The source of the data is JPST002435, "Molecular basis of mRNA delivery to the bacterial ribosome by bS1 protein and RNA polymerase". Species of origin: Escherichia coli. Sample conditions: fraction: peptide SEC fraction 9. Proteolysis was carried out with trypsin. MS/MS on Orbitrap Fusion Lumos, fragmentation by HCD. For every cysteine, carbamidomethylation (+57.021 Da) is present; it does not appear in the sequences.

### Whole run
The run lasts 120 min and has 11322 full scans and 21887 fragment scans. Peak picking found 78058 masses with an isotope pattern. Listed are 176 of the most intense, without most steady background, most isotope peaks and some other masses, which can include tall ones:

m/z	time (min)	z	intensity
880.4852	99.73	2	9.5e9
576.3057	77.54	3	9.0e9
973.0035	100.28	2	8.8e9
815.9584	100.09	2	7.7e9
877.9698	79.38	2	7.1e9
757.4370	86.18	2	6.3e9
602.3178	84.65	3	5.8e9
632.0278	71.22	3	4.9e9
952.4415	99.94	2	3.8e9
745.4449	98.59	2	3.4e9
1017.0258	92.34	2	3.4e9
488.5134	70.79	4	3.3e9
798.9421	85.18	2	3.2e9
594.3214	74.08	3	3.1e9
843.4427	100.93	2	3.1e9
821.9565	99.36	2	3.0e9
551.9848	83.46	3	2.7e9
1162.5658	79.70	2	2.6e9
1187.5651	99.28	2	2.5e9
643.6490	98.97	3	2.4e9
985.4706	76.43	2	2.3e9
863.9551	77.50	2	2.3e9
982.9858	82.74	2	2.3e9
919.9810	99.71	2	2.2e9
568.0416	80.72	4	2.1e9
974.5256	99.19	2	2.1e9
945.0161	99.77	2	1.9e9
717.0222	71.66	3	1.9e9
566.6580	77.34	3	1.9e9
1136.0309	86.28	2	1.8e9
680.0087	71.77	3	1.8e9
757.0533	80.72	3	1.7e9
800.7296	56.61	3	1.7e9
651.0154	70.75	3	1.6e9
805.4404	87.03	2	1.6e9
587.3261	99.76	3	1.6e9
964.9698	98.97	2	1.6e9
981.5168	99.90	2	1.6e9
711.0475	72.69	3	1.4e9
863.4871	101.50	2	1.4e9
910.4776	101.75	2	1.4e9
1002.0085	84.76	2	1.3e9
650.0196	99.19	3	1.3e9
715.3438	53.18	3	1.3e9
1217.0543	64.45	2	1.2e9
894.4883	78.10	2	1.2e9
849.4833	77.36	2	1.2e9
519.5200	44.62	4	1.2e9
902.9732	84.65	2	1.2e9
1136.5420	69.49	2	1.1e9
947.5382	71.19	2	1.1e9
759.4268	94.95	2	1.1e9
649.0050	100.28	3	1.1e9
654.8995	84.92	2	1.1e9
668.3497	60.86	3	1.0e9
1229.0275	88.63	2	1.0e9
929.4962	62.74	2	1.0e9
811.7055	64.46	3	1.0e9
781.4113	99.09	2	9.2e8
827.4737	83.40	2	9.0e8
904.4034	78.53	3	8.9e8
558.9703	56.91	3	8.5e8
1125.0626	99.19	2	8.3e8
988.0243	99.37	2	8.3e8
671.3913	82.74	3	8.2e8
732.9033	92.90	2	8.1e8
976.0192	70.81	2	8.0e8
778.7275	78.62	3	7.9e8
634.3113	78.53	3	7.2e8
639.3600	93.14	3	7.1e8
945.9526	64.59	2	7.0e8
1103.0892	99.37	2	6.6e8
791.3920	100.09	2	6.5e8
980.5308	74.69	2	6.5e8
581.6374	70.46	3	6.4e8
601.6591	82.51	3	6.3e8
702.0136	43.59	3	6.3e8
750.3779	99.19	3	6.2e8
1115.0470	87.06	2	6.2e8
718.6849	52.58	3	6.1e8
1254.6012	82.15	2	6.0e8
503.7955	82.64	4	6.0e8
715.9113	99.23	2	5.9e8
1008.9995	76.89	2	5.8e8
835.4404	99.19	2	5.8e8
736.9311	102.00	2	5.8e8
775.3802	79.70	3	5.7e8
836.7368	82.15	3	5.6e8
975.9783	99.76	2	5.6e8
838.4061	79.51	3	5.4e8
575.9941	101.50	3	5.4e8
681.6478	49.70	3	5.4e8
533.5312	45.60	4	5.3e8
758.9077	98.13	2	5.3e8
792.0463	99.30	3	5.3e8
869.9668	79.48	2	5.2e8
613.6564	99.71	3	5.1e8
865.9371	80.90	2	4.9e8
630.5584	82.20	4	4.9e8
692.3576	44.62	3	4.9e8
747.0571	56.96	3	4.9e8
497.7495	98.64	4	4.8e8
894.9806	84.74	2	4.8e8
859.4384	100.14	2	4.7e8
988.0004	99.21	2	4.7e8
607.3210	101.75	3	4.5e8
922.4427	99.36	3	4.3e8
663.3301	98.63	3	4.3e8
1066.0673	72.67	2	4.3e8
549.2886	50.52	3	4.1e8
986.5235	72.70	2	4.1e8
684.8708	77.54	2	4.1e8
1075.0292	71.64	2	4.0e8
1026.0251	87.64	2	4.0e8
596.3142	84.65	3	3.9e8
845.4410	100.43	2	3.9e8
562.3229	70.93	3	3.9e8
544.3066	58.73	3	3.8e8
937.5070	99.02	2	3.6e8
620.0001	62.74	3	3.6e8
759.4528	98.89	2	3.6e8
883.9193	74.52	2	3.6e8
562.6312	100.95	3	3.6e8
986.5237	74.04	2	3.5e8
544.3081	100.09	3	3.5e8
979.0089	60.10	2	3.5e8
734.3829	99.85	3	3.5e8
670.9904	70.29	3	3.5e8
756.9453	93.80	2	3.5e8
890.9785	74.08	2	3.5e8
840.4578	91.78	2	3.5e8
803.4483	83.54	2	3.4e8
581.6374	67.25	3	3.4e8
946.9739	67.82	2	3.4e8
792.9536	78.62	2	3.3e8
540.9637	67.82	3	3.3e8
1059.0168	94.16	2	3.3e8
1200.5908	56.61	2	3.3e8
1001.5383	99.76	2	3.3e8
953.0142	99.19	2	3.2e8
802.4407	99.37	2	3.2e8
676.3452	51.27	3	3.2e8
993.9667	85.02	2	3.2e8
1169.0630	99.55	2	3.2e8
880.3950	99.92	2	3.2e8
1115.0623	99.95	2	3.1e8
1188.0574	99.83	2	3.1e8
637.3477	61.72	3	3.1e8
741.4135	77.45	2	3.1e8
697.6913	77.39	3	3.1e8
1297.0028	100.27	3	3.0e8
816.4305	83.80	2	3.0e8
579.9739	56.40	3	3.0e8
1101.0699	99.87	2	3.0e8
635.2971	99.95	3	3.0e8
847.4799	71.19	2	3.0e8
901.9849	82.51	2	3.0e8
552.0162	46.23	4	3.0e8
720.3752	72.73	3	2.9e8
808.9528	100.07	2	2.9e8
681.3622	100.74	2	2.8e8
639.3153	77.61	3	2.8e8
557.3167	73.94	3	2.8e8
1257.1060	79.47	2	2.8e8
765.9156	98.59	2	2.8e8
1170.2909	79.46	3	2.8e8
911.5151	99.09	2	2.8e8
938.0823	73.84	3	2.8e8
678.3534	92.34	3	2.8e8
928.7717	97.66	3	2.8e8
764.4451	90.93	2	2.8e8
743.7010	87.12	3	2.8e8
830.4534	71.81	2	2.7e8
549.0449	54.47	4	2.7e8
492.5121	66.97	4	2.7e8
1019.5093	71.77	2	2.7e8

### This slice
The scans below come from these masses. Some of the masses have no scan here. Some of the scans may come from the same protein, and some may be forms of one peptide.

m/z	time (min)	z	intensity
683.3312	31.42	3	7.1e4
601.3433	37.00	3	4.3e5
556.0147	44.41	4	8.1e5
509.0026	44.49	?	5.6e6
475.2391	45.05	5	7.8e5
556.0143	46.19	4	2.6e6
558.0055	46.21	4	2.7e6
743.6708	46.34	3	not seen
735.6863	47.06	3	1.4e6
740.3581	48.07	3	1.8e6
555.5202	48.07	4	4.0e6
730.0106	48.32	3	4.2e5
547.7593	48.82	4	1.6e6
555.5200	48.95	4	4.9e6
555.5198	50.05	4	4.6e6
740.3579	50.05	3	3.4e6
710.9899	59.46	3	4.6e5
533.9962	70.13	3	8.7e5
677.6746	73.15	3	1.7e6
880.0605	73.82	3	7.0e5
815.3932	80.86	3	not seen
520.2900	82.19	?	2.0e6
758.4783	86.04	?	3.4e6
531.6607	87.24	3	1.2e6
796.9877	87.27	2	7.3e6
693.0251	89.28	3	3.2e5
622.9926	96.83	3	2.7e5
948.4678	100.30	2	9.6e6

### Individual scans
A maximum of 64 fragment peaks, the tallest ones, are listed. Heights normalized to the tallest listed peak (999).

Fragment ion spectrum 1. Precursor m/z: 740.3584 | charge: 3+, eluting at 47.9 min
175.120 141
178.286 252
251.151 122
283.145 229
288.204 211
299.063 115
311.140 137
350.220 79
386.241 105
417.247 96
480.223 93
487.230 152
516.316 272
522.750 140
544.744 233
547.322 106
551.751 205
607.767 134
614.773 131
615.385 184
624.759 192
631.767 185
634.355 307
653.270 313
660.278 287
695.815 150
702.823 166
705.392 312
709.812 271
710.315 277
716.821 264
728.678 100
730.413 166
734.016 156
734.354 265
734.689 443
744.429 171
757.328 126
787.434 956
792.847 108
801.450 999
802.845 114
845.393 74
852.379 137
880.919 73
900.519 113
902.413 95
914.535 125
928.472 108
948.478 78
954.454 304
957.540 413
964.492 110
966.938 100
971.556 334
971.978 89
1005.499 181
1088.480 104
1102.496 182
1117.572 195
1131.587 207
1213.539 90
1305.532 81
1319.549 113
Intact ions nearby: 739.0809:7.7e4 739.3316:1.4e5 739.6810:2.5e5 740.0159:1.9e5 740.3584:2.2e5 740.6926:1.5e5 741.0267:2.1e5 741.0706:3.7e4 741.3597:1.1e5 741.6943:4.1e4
Marked peaks:
- 175.120: y1+
- 251.151: b2+
- 288.204: y2+
- 350.220: b3+
- 417.247: y3+
- 480.223: b8++
- 516.316: y4+
- 551.751: b9++
- 615.385: y5+
- 631.767: b10++
- 660.278: b11++
- 716.821: b12++
- 730.413: y6+
- 734.354: parent-H2O+++
- 734.689: parent-NH3+++
- 787.434: y7+
- 802.845: b14++
- 845.393: b7+
- 852.379: b15++
- 900.519: y8+
- 957.540: y9+
- 1102.496: b9+
- 1117.572: y10+
- 1319.549: b11+
Putative peptide: LHVHDENNE[Methyl]CGIGDVVEIR
Confidence: tentative, 60%
Competing matches: LHVHDENNECGIGD[Methyl]VVEIR, doubtful, 20%

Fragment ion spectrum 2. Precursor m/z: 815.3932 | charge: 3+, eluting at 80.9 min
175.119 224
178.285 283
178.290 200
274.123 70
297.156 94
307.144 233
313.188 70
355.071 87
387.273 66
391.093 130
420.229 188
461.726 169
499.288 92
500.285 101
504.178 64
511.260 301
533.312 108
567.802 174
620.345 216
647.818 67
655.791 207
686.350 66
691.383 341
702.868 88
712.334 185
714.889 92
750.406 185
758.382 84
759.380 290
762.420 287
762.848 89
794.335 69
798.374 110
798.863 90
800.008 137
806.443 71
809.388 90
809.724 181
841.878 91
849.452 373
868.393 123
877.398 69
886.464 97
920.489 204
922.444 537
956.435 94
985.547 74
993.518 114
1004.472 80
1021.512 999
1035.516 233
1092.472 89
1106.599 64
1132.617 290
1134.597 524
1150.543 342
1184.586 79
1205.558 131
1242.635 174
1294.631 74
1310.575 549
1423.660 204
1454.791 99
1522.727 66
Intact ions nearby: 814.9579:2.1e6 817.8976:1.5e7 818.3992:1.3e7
Marked peaks:
- 274.123: internal IC
- 307.144: y2+
- 391.093: internal CDD
- 420.229: y3+
- 461.726: b7++
- 504.178: internal ICDD
- 511.260: b8++
- 533.312: y4+
- 567.802: b9++
- 620.345: y5+
- 647.818: b10++
- 655.791: y12++
- 691.383: y6+
- 712.334: y13++
- 759.380: b6+
- 762.420: y7+
- 762.848: b12++
- 809.388: parent-H2O+++
- 809.724: parent-NH3+++
- 841.878: b14++
- 849.452: y8+
- 868.393: b15-H2O++
- 877.398: b15++
- 920.489: y9+
- 922.444: b7+
- 956.435: b17++
- 993.518: a8+
- 1021.512: b8+
- 1035.516: y10+
- 1106.599: a9+
- 1134.597: b9+
- 1150.543: y11+
- 1294.631: b10+
- 1310.575: y12+
- 1423.660: y13+
- 1522.727: y14+
Putative peptide: REWSSLYVICDDASAASLLCK
Confidence: confident, 99%

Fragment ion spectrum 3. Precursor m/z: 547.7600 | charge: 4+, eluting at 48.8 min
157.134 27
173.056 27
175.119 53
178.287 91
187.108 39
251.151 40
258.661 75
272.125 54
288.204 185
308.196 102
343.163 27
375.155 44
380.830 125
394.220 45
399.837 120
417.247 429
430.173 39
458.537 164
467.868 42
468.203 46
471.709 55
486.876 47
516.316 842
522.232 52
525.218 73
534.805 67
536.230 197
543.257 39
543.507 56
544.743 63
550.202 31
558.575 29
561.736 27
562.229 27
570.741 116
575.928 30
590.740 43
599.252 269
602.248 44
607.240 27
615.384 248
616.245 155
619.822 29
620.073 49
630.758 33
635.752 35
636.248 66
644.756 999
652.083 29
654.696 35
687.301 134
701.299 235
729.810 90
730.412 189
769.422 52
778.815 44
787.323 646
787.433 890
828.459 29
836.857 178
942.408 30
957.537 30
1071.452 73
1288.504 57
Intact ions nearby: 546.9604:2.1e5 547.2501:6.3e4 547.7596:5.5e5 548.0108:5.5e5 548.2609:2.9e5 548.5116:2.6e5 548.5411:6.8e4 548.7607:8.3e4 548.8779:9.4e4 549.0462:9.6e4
Marked peaks:
- 173.056: internal GD
- 175.119: y1+
- 251.151: b2+
- 258.661: y4++
- 272.125: internal GDV
- 288.204: y2+
- 308.196: y5++
- 343.163: internal GIGD
- 394.220: y7++
- 417.247: y3+
- 430.173: b11+++
- 467.868: b12+++
- 468.203: b12+++ isotope
- 471.709: b8++
- 486.876: b13+++
- 516.316: y4+
- 525.218: b14+++
- 536.230: b9++
- 543.257: parent-H2O++++
- 543.507: parent-NH3++++
- 607.240: b10-H2O++
- 615.384: y5+
- 616.245: b10++
- 635.752: b11-H2O++
- 636.248: b11-NH3++
- 644.756: b11++
- 701.299: b12++
- 729.810: b13++
- 730.412: y6+
- 769.422: y7-H2O+
- 778.815: b14-NH3++
- 787.323: b14++
- 787.433: y7+
- 836.857: b15++
- 942.408: b8+
- 957.537: y9+
- 1071.452: b9+
- 1288.504: b11+
Putative peptide: LHVHDEN[Ammonia-loss]NECGIGDVVEIR
Confidence: doubtful, 35%
Competing matches: LHVHDENN[Ammonia-loss]ECGIGDVVEIR, doubtful, 35%

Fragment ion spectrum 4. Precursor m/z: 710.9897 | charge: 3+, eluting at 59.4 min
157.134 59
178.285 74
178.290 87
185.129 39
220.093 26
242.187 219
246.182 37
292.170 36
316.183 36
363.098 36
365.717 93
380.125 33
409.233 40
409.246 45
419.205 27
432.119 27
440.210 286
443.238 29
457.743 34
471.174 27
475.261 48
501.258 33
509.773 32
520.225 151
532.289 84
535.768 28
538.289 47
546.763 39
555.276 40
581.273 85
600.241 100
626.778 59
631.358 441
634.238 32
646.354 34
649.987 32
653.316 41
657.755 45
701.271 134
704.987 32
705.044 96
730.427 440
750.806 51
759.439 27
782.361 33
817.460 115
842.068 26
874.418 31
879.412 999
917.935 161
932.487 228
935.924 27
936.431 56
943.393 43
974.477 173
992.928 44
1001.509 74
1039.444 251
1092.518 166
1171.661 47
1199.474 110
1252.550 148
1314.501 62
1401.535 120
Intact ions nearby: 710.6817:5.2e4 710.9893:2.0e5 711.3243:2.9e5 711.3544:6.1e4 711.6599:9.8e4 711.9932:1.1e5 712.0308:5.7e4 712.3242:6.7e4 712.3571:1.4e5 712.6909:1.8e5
Marked peaks:
- 246.182: y2+
- 316.183: b5++
- 363.098: internal SDC
- 365.717: b6++
- 409.233: b7++
- 409.246: y3+
- 419.205: b3+
- 440.210: y7++
- 457.743: b8-H2O++
- 471.174: internal PEDE
- 475.261: internal FDIV
- 520.225: y8++
- 532.289: b4+
- 538.289: y4+
- 546.763: b9++
- 600.241: y9++
- 626.778: b10++
- 631.358: b5+
- 634.238: internal PEDEY
- 653.316: y5+
- 657.755: y10++
- 701.271: y11++
- 704.987: parent-H2O+++
- 730.427: b6+
- 750.806: y12++
- 782.361: y6+
- 817.460: b7+
- 879.412: y7+
- 932.487: b8+
- 943.393: b15++
- 992.928: b16++
- 1039.444: y8+
- 1092.518: b9+
- 1199.474: y9+
- 1252.550: b10+
- 1314.501: y10+
- 1401.535: y11+
Putative peptide: RFDIVVSDCCPEDEYVK
Confidence: confident, 99%

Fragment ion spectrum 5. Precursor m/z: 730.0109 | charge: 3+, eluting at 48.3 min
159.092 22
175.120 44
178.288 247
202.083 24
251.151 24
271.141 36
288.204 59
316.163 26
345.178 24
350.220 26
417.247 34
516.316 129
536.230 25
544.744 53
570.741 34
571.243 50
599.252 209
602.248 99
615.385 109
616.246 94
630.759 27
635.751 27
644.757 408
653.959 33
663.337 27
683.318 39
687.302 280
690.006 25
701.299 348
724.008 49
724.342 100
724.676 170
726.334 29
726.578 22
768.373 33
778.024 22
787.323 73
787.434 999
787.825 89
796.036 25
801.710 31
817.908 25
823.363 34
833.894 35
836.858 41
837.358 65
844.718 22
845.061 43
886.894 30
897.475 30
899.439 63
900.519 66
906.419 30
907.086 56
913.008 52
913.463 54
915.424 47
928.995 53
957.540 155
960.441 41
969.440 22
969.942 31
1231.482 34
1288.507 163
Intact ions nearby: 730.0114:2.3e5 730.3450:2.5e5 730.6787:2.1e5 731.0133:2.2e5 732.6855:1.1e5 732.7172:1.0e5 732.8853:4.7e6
Marked peaks:
- 175.120: y1+
- 251.151: b2+
- 288.204: y2+
- 350.220: b3+
- 417.247: y3+
- 516.316: y4+
- 536.230: b9++
- 615.385: y5+
- 616.246: b10++
- 635.751: b11-H2O++
- 644.757: b11++
- 701.299: b12++
- 724.008: parent-H2O+++
- 724.342: parent-H2O+++ isotope
- 724.676: parent-H2O+++ 2nd isotope
- 787.323: b14++
- 787.434: y7+
- 787.825: b14++ isotope
- 836.858: b15++
- 837.358: b15++ isotope
- 900.519: y8+
- 957.540: y9+
- 960.441: y17-H2O++
- 969.440: y17++
- 969.942: y17++ isotope
- 1231.482: b10+
- 1288.507: b11+
Putative peptide: LHVHDEN[Ammonia-loss]NECGIGDVVEIR
Confidence: doubtful, 35%
Competing matches: LHVHDENN[Ammonia-loss]ECGIGDVVEIR, doubtful, 35%

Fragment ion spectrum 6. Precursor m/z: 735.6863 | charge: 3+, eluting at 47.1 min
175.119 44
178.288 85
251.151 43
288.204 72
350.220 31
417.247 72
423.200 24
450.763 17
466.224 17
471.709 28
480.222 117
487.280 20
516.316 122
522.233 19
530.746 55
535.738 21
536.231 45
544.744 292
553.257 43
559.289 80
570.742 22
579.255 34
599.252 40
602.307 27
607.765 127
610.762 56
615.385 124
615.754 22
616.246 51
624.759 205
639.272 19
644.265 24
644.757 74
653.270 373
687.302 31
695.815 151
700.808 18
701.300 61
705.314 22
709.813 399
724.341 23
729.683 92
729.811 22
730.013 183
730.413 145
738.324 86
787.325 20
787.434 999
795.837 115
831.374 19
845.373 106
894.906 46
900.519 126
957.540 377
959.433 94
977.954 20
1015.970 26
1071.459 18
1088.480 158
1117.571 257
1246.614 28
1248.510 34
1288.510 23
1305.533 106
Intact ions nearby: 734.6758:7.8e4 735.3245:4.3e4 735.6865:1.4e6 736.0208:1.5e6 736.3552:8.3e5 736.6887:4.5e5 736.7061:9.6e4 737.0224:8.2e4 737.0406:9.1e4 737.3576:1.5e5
Marked peaks:
- 175.119: y1+
- 251.151: b2+
- 288.204: y2+
- 350.220: b3+
- 417.247: y3+
- 423.200: b7++
- 450.763: y8++
- 471.709: b8-NH3++
- 480.222: b8++
- 487.280: b4+
- 516.316: y4+
- 535.738: b9-H2O++
- 536.231: b9-NH3++
- 544.744: b9++
- 559.289: y10++
- 602.307: b5+
- 615.385: y5+
- 615.754: b10-H2O++
- 616.246: b10-NH3++
- 624.759: b10++
- 644.265: b11-H2O++
- 644.757: b11-NH3++
- 653.270: b11++
- 700.808: b12-H2O++
- 701.300: b12-NH3++
- 709.813: b12++
- 729.683: parent-H2O+++
- 729.811: b13-NH3++
- 730.013: parent-NH3+++
- 730.413: y6+
- 738.324: b13++
- 787.325: b14-NH3++
- 787.434: y7+
- 795.837: b14++
- 845.373: b15++
- 894.906: b16++
- 900.519: y8+
- 957.540: y9+
- 959.433: b8+
- 977.954: y17++
- 1015.970: b18++
- 1071.459: b9-NH3+
- 1088.480: b9+
- 1117.571: y10+
- 1246.614: y11+
- 1248.510: b10+
- 1288.510: b11-NH3+
- 1305.533: b11+
Putative peptide: LHVHDENNECGIGDVVEIR
Confidence: confident, 99%

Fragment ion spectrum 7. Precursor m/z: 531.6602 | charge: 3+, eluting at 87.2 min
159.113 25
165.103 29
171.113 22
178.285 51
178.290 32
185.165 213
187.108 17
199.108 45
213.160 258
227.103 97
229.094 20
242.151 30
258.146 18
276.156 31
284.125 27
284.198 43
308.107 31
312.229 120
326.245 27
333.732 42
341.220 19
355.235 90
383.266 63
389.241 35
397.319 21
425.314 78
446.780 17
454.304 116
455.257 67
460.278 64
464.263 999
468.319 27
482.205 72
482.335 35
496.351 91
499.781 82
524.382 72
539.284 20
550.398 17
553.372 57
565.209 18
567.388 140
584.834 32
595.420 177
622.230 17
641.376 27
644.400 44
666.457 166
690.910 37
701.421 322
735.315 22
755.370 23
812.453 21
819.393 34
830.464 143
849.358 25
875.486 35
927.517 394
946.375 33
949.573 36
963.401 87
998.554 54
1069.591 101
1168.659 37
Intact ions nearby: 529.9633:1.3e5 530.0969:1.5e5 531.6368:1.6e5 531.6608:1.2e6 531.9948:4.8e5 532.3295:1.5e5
Marked peaks:
- 171.113: internal VA
- 185.165: a2+
- 199.108: internal PE-CO
- 213.160: b2+
- 227.103: internal PE
- 242.151: internal VAA
- 258.146: y2-H2O+
- 276.156: y2+
- 284.125: internal PEG
- 284.198: internal LVA
- 312.229: b3+
- 326.245: internal LVL
- 355.235: internal LVAA
- 383.266: internal VLVA
- 389.241: y3+
- 397.319: a4+
- 425.314: b4+
- 455.257: y9-H2O++
- 460.278: y4+
- 464.263: y9++
- 499.781: y10++
- 524.382: b5+
- 539.284: internal PEGIAA
- 584.834: y12++
- 595.420: b6+
- 641.376: y13++
- 644.400: y6+
- 666.457: b7+
- 690.910: y14++
- 701.421: y7+
- 812.453: y8-H2O+
- 830.464: y8+
- 927.517: y9+
- 949.573: b10+
- 998.554: y10+
- 1069.591: y11+
- 1168.659: y12+
Putative peptide: VLVLVAAPEGIAALEK
Confidence: confident, 99%

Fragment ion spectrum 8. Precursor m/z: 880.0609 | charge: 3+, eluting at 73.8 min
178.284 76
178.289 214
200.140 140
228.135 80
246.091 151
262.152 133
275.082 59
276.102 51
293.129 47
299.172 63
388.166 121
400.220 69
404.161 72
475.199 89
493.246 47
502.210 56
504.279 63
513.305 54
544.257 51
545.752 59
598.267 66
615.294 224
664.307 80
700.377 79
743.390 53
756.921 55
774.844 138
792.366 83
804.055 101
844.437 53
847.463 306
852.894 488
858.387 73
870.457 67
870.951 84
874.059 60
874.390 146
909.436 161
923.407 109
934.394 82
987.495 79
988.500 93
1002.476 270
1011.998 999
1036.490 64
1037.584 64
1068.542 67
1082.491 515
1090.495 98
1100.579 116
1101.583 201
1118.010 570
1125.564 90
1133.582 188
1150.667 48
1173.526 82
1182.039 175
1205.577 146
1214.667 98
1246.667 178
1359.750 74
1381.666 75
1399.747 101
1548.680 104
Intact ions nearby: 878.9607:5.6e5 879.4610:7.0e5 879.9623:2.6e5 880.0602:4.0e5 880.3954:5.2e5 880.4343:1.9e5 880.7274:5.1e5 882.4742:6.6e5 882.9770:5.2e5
Marked peaks:
- 262.152: y2+
- 276.102: b3+
- 388.166: internal GMQA
- 404.161: b4+
- 475.199: b5+
- 545.752: b9++
- 664.307: y5+
- 774.844: y13++
- 792.366: y6+
- 852.894: y14++
- 858.387: b15++
- 874.059: parent-H2O+++
- 874.390: parent-NH3+++
- 909.436: y15++
- 923.407: y7+
- 934.394: b8+
- 1002.476: y16++
- 1036.490: y8+
- 1082.491: y17++
- 1090.495: b9+
- 1118.010: y18++
- 1173.526: y19-NH3++
- 1182.039: y19++
- 1548.680: y13+
Putative peptide: SGMQACWIRPENGDLMQTWDSR
Confidence: confident, 99%

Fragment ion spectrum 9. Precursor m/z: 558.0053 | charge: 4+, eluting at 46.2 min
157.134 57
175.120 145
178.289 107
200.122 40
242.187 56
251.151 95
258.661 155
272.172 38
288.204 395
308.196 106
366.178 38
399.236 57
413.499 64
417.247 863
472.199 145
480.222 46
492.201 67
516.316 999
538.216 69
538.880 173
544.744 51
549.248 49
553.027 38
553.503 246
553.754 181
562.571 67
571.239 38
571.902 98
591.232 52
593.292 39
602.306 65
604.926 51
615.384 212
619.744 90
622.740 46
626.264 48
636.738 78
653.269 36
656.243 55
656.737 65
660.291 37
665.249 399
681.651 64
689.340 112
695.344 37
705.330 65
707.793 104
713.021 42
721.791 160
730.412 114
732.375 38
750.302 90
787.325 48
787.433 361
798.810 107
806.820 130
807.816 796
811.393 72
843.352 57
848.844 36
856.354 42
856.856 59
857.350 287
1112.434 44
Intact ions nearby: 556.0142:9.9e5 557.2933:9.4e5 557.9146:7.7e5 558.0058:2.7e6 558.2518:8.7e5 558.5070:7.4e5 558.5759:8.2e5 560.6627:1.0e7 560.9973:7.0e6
Compared with scan 6, this peptide measures about 23.96 Da heavier. The peaks in common include scan 6's b5+, y1+, y2+, y3+, y4+, y5+, y6+ and y7+. Moved by the same mass, divided by the ion's charge: scan 6's b8++ to 492.201, b9+ to 1112.434, b10++ to 636.738, b11++ to 665.249, b12++ to 721.791.
Marked peaks:
- 175.120: y1+
- 200.122: y3-H2O++
- 251.151: b2+
- 258.661: y4++
- 288.204: y2+
- 308.196: y5++
- 399.236: y3-H2O+
- 417.247: y3+
- 492.201: b8++
- 516.316: y4+
- 538.880: b14+++
- 553.503: parent-H2O++++
- 553.754: parent-NH3++++
- 571.902: b15+++
- 602.306: b5+
- 604.926: b16+++
- 615.384: y5+
- 636.738: b10++
- 656.243: b11-H2O++
- 656.737: b11-NH3++
- 660.291: y17+++
- 665.249: b11++
- 721.791: b12++
- 730.412: y6+
- 750.302: b13++
- 787.433: y7+
- 798.810: b14-H2O++
- 807.816: b14++
- 848.844: b15-NH3++
- 857.350: b15++
- 1112.434: b9+
Putative peptide: LHVHDENNECGIGDVVEIR and an aluminium ion in place of three protons (+23.958 Da), position not fixed by the fragments
Confidence: fairly confident, 90%

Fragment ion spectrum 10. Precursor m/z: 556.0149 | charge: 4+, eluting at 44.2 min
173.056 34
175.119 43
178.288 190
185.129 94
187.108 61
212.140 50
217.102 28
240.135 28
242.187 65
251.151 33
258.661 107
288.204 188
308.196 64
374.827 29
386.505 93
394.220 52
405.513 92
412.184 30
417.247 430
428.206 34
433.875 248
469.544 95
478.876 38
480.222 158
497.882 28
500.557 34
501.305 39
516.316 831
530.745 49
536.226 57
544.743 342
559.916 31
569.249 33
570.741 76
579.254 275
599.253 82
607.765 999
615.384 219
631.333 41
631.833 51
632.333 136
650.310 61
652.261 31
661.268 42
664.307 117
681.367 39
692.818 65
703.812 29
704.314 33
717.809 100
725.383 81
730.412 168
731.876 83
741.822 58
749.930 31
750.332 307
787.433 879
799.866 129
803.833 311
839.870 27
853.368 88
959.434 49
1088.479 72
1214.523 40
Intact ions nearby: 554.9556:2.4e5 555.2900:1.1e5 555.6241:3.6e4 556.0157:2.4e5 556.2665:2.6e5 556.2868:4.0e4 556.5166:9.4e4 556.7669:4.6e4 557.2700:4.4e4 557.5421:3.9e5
Marked peaks: nothing assigned
Putative peptide: none found

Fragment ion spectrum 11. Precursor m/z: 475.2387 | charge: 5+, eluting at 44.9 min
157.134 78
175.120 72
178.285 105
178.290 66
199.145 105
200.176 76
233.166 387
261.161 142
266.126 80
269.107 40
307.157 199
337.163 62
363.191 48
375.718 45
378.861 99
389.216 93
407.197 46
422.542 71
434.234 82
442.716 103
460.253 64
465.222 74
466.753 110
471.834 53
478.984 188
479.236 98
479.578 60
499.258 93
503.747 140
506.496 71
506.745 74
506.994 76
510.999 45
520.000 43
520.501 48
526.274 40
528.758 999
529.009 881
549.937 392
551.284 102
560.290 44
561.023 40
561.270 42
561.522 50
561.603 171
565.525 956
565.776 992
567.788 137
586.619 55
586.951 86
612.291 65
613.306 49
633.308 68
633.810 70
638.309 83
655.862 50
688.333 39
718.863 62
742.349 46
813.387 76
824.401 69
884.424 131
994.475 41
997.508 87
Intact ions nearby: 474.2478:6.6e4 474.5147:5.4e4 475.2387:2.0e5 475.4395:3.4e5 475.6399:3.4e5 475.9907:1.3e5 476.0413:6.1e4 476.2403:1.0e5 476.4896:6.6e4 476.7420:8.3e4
Marked peaks:
- 175.120: y1+
- 233.166: a2+
- 261.161: b2+
- 307.157: y5++
- 337.163: internal AQH
- 363.191: b6++
- 378.861: y10+++
- 389.216: y3+
- 407.197: y7++
- 422.542: y11+++
- 442.716: y8++
- 460.253: b4+
- 465.222: internal AQHQ
- 471.834: parent-NH3^5
- 499.258: y9++
- 526.274: y4+
- 549.937: y15+++
- 567.788: y10++
- 613.306: y5+
- 633.308: y11++
- 633.810: y11++ isotope
- 638.309: y17+++
- 688.333: b12++
- 742.349: y6+
- 813.387: y7+
- 824.401: y15++
- 884.424: y8+
- 997.508: y9+
Putative peptide: IFAQHQPDAVMHLAAESHVDR
Confidence: confident, 99%

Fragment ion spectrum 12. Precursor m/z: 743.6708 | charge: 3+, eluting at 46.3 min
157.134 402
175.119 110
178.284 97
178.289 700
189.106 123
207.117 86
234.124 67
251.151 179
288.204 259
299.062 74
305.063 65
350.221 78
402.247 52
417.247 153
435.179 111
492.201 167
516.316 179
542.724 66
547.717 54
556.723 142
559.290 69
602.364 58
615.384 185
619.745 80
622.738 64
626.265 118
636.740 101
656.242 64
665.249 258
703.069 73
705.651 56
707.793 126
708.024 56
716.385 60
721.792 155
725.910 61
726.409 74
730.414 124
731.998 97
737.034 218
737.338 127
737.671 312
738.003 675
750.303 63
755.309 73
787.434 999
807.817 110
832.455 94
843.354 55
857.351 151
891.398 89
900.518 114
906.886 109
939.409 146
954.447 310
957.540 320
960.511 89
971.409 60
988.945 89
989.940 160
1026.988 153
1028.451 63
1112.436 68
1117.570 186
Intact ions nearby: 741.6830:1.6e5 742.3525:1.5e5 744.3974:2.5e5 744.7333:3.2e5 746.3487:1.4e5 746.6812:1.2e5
Same neutral mass as scan 9, at another charge and at about the same time. A modification may sit on another residue here, which would move the fragments between the two sites. The peaks in common include that scan's b15++, y1+, y2+, y3+, y4+, y5+, y6+ and y7+.
Marked peaks:
- 175.119: y1+
- 251.151: b2+
- 288.204: y2+
- 350.221: b3+
- 417.247: y3+
- 435.179: b7++
- 492.201: b8++
- 516.316: y4+
- 547.717: b9-H2O++
- 556.723: b9++
- 559.290: y10++
- 615.384: y5+
- 626.265: b5+
- 636.740: b10++
- 656.242: b11-H2O++
- 665.249: b11++
- 721.792: b12++
- 730.414: y6+
- 737.671: parent-H2O+++
- 738.003: parent-NH3+++
- 750.303: b13++
- 755.309: b6+
- 787.434: y7+
- 807.817: b14++
- 857.351: b15++
- 900.518: y8+
- 906.886: b16++
- 957.540: y9+
- 971.409: b17++
- 989.940: y17++
- 1112.436: b9+
- 1117.570: y10+
Putative peptide: LHVHDENNECGIGDVVEIR with an aluminium ion in place of three protons (+23.958 Da); the site is not settled
Confidence: fairly confident, 90%

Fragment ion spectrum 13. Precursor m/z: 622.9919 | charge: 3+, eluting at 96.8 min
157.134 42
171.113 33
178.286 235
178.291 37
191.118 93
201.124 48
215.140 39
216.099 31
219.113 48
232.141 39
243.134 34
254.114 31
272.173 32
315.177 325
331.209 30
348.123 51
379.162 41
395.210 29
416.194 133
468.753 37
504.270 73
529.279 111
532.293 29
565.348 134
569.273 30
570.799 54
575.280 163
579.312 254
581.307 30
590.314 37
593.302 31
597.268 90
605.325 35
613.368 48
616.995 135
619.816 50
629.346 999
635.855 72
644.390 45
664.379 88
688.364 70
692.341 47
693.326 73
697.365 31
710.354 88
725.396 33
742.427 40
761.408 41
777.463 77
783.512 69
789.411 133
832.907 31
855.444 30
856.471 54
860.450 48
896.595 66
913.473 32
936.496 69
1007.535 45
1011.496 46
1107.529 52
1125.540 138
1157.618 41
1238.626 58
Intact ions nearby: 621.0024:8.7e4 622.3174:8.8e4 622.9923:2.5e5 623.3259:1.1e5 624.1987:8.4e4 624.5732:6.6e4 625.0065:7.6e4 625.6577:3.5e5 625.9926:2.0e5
Marked peaks:
- 191.118: a2+
- 216.099: internal TN
- 219.113: b2+
- 272.173: y2+
- 315.177: y5++
- 379.162: internal TNY
- 416.194: b4-H2O+
- 529.279: internal PGFNI
- 532.293: y4+
- 565.348: y5-CH4SO+
- 569.273: a5+
- 570.799: y10-NH3++
- 579.312: y10++
- 597.268: b5+
- 616.995: parent-H2O+++
- 629.346: y5+
- 635.855: y11++
- 692.341: b6-H2O+
- 693.326: b6-NH3+
- 710.354: b6+
- 742.427: y6+
- 856.471: y7+
- 1011.496: b9+
- 1107.529: b10-H2O+
- 1125.540: b10+
- 1157.618: y10+
- 1238.626: b11+
Putative peptide: AFTNYLPGFNIPM[Oxidation]LPR
Confidence: confident, 99%

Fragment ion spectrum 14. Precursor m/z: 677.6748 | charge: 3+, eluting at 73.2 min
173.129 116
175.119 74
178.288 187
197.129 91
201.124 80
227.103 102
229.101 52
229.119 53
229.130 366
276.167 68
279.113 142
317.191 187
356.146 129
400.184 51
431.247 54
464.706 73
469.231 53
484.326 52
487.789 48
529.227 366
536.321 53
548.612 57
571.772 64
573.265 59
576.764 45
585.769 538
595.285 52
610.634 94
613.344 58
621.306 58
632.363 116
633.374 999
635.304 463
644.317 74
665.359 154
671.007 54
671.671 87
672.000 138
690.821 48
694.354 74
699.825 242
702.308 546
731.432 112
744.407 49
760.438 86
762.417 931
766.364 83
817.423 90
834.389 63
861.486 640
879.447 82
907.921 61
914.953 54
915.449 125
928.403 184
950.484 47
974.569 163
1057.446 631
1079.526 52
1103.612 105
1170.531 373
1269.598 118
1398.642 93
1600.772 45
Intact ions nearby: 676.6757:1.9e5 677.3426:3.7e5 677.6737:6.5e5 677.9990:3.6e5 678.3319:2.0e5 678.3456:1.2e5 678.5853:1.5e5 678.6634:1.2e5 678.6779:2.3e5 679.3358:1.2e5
Marked peaks:
- 175.119: y1+
- 201.124: internal VE-CO
- 227.103: internal EP
- 229.119: internal VE
- 276.167: y2+
- 317.191: y5++
- 356.146: internal EPE
- 400.184: b7++
- 431.247: y7++
- 464.706: b8++
- 469.231: internal PEEL
- 487.789: y8++
- 529.227: b9++
- 536.321: y4+
- 573.265: b5+
- 576.764: b10-H2O++
- 585.769: b10++
- 633.374: y5+
- 635.304: b11++
- 665.359: y11++
- 671.671: parent-H2O+++
- 672.000: parent-NH3+++
- 690.821: b12-H2O++
- 699.825: b12++
- 702.308: b6+
- 744.407: y6-H2O+
- 762.417: y6+
- 861.486: y7+
- 928.403: b8+
- 974.569: y8+
- 1057.446: b9+
- 1103.612: y9+
- 1170.531: b10+
- 1269.598: b11+
- 1398.642: b12+
Putative peptide: ERESAEPEELVEPFLTR
Confidence: confident, 99%

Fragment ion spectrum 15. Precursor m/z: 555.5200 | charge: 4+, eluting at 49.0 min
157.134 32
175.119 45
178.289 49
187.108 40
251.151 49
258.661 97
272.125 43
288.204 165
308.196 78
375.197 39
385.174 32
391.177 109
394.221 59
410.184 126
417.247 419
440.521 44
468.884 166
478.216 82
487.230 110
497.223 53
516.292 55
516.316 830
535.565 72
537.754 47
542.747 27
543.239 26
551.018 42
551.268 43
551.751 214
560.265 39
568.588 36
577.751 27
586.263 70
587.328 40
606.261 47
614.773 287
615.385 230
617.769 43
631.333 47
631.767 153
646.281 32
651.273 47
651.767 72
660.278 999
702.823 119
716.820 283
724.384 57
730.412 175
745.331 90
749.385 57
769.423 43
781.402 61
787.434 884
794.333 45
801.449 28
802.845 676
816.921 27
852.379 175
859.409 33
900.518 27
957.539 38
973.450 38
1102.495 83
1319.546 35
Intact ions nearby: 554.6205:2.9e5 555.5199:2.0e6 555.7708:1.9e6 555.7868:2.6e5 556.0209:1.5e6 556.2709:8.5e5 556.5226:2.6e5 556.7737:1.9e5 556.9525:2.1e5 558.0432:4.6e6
Relative to scan 6, this peptide measures about 14.01 Da heavier. Recurring here: that scan's y2+, y3+, y4+, y5+, y6+, y7+, y8+ and y9+. Moved by the same mass, divided by the ion's charge: scan 6's b8+ to 973.450, b8++ to 487.230, b9+ to 1102.495, b9++ to 551.751, b10++ to 631.767.
Marked peaks:
- 175.119: y1+
- 251.151: b2+
- 258.661: y4++
- 272.125: internal GDV
- 288.204: y2+
- 308.196: y5++
- 394.221: y7++
- 417.247: y3+
- 440.521: b11+++
- 478.216: b12+++
- 487.230: b8++
- 497.223: b13+++
- 516.316: y4+
- 535.565: b14+++
- 542.747: b9-H2O++
- 543.239: b9-NH3++
- 551.018: parent-H2O++++
- 551.268: parent-NH3++++
- 551.751: b9++
- 568.588: b15+++
- 615.385: y5+
- 631.767: b10++
- 651.273: b11-H2O++
- 651.767: b11-NH3++
- 660.278: b11++
- 716.820: b12++
- 730.412: y6+
- 745.331: b13++
- 769.423: y7-H2O+
- 787.434: y7+
- 794.333: b14-NH3++
- 802.845: b14++
- 852.379: b15++
- 859.409: b7+
- 900.518: y8+
- 957.539: y9+
- 973.450: b8+
- 1102.495: b9+
- 1319.546: b11+
Putative peptide: LHVHDE[Methyl]NNECGIGDVVEIR
Confidence: tentative, 60%
Competing matches: LHVHD[Methyl]ENNECGIGDVVEIR, doubtful, 25%

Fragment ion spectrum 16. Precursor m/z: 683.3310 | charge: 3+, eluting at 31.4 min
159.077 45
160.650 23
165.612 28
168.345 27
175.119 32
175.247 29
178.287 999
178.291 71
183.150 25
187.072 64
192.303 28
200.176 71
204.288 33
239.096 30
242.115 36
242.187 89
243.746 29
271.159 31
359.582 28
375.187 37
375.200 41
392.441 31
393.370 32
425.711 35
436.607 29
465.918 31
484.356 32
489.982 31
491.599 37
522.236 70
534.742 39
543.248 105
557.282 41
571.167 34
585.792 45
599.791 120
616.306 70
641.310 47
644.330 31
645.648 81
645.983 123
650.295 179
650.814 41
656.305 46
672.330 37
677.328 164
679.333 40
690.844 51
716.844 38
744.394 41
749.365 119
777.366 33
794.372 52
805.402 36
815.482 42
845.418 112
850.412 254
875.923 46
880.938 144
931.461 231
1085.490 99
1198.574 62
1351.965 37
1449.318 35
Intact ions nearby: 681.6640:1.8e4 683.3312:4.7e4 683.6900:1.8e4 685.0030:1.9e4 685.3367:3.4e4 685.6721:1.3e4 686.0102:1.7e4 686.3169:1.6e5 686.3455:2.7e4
Marked peaks:
- 159.077: a2+
- 175.119: y1+
- 187.072: b2+
- 375.187: y6++
- 375.200: y3+
- 425.711: y7++
- 522.236: y4+
- 543.248: b10++
- 599.791: b11++
- 616.306: b6+
- 641.310: b12-H2O++
- 650.295: y5+
- 677.328: parent-H2O+++
- 690.844: b13-H2O++
- 716.844: y12++
- 749.365: y6+
- 845.418: y14++
- 850.412: y7+
- 880.938: y15++
- 931.461: y16++
- 1085.490: b10+
- 1198.574: b11+
Putative peptide: GETATRPQDEITVQM[Oxidation]AER
Confidence: confident, 99%

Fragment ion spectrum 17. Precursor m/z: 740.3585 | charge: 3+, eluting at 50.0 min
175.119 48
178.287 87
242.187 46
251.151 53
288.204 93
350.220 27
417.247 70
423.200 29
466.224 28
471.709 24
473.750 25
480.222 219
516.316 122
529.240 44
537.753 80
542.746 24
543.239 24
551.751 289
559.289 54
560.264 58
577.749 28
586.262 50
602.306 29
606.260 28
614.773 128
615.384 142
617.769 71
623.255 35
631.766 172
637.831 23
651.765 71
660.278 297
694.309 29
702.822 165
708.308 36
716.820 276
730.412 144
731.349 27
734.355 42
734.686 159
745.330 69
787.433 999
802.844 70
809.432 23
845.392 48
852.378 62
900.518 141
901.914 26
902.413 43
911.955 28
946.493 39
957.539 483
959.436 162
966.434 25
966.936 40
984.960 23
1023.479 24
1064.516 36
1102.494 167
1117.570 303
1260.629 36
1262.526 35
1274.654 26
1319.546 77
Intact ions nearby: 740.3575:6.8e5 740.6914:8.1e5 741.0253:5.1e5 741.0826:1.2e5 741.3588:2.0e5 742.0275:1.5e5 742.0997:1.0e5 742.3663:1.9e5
Compared with scan 6, the neutral mass is about 14.02 Da heavier. Shared peaks include scan 6's y4+, y5+, y6+, y7+, y8+, y9+, y10+ and y10++. Shifted by that mass, divided by the ion's charge: that scan's b9+ to 1102.494, b9++ to 551.751, b10+ to 1262.526, b10++ to 631.766, b11+ to 1319.546.
Marked peaks:
- 175.119: y1+
- 251.151: b2+
- 288.204: y2+
- 350.220: b3+
- 417.247: y3+
- 423.200: b7++
- 471.709: b8-NH3++
- 480.222: b8++
- 516.316: y4+
- 542.746: b9-H2O++
- 543.239: b9-NH3++
- 551.751: b9++
- 559.289: y10++
- 602.306: b5+
- 615.384: y5+
- 623.255: b10-NH3++
- 631.766: b10++
- 651.765: b11-NH3++
- 660.278: b11++
- 708.308: b12-NH3++
- 716.820: b12++
- 730.412: y6+
- 731.349: b6+
- 734.355: parent-H2O+++
- 734.686: parent-NH3+++
- 745.330: b13++
- 787.433: y7+
- 802.844: b14++
- 845.392: b7+
- 852.378: b15++
- 900.518: y8+
- 901.914: b16++
- 902.413: b16++ isotope
- 957.539: y9+
- 959.436: b8+
- 966.434: b17++
- 966.936: b17++ isotope
- 984.960: y17++
- 1102.494: b9+
- 1117.570: y10+
- 1260.629: y11+
- 1262.526: b10+
- 1319.546: b11+
Putative peptide: LHVHDENNE[Methyl]CGIGDVVEIR
Confidence: fairly confident, 90%

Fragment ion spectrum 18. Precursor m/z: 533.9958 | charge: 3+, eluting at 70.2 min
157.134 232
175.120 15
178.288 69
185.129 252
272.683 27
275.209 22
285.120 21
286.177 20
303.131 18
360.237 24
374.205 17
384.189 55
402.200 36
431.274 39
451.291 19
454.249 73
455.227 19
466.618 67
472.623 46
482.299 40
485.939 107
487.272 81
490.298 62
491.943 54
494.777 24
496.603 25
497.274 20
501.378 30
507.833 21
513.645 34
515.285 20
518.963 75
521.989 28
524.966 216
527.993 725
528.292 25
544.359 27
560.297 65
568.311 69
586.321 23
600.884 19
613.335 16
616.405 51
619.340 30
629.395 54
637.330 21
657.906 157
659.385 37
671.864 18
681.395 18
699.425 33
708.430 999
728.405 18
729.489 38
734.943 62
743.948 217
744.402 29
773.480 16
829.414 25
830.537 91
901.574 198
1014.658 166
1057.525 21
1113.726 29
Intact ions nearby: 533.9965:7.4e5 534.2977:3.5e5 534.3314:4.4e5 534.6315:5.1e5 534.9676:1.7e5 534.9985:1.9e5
Marked peaks:
- 157.134: a2+
- 185.129: b2+
- 275.209: y2+
- 286.177: b3+
- 303.131: internal TGGS
- 451.291: y8++
- 472.623: y14+++
- 501.378: y4+
- 507.833: y9++
- 527.993: parent-H2O+++
- 568.311: b7-H2O+
- 586.321: b7+
- 600.884: y11++
- 616.405: y5+
- 629.395: y12++
- 657.906: y13++
- 681.395: b8-H2O+
- 699.425: y14-H2O++
- 708.430: y14++
- 729.489: y6+
- 734.943: y15-H2O++
- 743.948: y15++
- 830.537: y7+
- 901.574: y8+
- 1014.658: y9+
- 1113.726: y10+
Putative peptide: LATGGSVIATIDLLKK
Confidence: confident, 99%

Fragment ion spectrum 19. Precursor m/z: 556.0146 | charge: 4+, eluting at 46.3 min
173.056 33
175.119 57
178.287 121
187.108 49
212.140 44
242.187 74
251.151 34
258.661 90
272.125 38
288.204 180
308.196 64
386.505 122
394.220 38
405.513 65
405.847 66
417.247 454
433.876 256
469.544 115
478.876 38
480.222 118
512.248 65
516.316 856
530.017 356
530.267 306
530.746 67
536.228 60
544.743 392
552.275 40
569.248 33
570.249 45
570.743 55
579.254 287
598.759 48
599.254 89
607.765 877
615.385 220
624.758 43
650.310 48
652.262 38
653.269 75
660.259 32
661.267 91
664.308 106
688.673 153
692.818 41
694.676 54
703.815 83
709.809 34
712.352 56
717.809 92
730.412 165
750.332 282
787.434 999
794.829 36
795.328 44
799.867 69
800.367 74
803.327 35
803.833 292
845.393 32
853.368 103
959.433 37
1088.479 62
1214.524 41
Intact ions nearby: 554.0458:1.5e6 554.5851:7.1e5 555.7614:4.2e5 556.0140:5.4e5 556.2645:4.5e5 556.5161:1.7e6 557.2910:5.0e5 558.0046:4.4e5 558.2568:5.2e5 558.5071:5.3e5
Marked peaks: nothing assigned
Putative peptide: not identified

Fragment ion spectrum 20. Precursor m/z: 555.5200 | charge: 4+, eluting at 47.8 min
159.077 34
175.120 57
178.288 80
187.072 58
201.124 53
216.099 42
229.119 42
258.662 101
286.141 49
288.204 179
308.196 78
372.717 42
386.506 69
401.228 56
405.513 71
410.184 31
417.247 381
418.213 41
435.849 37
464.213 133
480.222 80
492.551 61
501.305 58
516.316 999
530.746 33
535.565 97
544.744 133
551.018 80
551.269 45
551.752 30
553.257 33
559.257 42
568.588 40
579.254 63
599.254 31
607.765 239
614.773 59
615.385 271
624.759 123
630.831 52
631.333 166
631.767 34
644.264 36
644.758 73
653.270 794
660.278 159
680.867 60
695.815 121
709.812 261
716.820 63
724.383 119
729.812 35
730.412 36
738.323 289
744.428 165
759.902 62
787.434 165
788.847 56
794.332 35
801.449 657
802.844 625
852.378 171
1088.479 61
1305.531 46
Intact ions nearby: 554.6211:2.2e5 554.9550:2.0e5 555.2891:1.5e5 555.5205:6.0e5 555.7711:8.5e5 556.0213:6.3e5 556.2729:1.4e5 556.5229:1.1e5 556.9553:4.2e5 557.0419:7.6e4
Marked peaks: nothing assigned
Putative peptide: not identified

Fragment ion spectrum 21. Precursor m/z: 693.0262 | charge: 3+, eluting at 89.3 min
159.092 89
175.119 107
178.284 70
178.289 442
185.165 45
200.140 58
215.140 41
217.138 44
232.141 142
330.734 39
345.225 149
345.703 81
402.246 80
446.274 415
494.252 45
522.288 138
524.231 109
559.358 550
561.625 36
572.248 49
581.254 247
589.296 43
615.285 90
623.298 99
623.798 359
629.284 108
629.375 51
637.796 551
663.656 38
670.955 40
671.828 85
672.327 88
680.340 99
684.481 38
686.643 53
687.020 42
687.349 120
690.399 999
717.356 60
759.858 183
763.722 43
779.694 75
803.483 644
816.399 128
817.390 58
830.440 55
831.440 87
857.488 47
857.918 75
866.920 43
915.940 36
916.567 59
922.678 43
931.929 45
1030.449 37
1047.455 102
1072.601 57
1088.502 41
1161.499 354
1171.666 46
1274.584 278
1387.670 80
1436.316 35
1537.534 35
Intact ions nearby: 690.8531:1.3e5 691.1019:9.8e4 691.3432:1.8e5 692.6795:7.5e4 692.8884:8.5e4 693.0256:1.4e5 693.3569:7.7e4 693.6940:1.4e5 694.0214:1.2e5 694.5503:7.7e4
Marked peaks:
- 159.092: imm. W
- 175.119: y1+
- 215.140: internal LT
- 232.141: y2+
- 345.225: y3+
- 345.703: y6++
- 402.246: y7++
- 446.274: y4+
- 494.252: b4+
- 524.231: b9++
- 559.358: y5+
- 572.248: b10-H2O++
- 581.254: b10++
- 629.284: b11-NH3++
- 637.796: b11++
- 687.020: parent-H2O+++
- 687.349: parent-NH3+++
- 690.399: y6+
- 759.858: b13++
- 803.483: y7+
- 816.399: b14++
- 857.918: b15-H2O++
- 866.920: b15++
- 916.567: y8+
- 1047.455: b9+
- 1161.499: b10+
- 1274.584: b11+
- 1387.670: b12+
Putative peptide: WGIHSTYSDNLLMLTLGR
Confidence: confident, 99%

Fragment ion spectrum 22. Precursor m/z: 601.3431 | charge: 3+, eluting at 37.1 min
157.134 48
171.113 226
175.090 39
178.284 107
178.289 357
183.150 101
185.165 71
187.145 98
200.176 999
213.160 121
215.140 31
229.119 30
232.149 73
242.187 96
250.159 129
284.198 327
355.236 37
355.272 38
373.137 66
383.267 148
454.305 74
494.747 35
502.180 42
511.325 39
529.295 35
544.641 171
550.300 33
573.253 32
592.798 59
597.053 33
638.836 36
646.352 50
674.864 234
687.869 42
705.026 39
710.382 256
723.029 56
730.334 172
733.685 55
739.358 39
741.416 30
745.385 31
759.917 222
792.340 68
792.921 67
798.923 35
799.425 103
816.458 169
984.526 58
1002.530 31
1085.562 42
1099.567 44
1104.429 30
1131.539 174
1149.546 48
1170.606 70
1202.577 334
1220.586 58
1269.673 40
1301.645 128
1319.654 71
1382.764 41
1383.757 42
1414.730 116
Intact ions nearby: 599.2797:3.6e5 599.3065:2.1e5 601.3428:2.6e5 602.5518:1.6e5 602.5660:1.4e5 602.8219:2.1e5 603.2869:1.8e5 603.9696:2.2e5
Marked peaks: nothing assigned
Putative peptide: unidentified

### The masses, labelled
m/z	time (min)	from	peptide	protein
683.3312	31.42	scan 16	GETATRPQDEITVQM[Oxidation]AER	rnb
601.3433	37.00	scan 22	unknown	-
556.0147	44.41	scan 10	unknown	-
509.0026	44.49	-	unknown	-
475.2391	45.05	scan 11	IFAQHQPDAVMHLAAESHVDR	rfbB
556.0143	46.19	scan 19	unknown	-
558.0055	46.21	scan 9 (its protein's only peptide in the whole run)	LHVHDENNECGIGDVVEIR and an aluminium ion in place of three protons (+23.958 Da), position not fixed by the fragments	rpsQ (rests on one peptide)
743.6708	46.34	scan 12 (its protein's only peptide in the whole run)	LHVHDENNECGIGDVVEIR with an aluminium ion in place of three protons (+23.958 Da); the site is not settled	rpsQ (rests on one peptide)
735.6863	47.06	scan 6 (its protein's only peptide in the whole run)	LHVHDENNECGIGDVVEIR	rpsQ (rests on one peptide)
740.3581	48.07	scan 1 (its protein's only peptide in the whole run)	LHVHDENNE[Methyl]CGIGDVVEIR (uncertain)	rpsQ, if the peptide is right (rests on one peptide)
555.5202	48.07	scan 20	unknown	-
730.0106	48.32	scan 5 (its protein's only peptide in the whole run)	LHVHDEN[Ammonia-loss]NECGIGDVVEIR (only a guess)	rpsQ, if the peptide is right (rests on one peptide)
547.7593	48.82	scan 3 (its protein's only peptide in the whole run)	LHVHDEN[Ammonia-loss]NECGIGDVVEIR (only a guess)	rpsQ, if the peptide is right (rests on one peptide)
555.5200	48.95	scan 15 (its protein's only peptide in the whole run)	LHVHDE[Methyl]NNECGIGDVVEIR (site uncertain)	rpsQ (rests on one peptide)
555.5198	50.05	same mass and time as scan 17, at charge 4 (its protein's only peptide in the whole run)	LHVHDENNE[Methyl]CGIGDVVEIR	rpsQ (rests on one peptide)
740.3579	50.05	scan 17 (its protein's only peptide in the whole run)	LHVHDENNE[Methyl]CGIGDVVEIR	rpsQ (rests on one peptide)
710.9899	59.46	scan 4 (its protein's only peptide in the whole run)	RFDIVVSDCCPEDEYVK	deoR (rests on one peptide)
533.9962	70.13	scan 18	LATGGSVIATIDLLKK	upp
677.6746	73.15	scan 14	ERESAEPEELVEPFLTR	rnb
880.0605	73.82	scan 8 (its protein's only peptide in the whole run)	SGMQACWIRPENGDLMQTWDSR	yigB (rests on one peptide)
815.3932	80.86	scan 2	REWSSLYVICDDASAASLLCK	pdxB
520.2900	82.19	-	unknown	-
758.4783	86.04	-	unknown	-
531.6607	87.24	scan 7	VLVLVAAPEGIAALEK	upp
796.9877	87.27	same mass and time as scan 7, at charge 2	VLVLVAAPEGIAALEK	upp
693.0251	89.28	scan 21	WGIHSTYSDNLLMLTLGR	narG
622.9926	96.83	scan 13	AFTNYLPGFNIPM[Oxidation]LPR	rnb
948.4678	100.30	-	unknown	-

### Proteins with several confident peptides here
- Scans 7 and 18: 2 peptides of Uracil phosphoribosyltransferase (upp, P0A8F2). These scans cover residues 133-148 and 156-171 of its 208 residues.
- Scans 13, 14 and 16: 3 peptides of Exoribonuclease 2 (rnb, P30850). These scans cover residues 69-85, 249-264 and 517-534 of its 644 residues.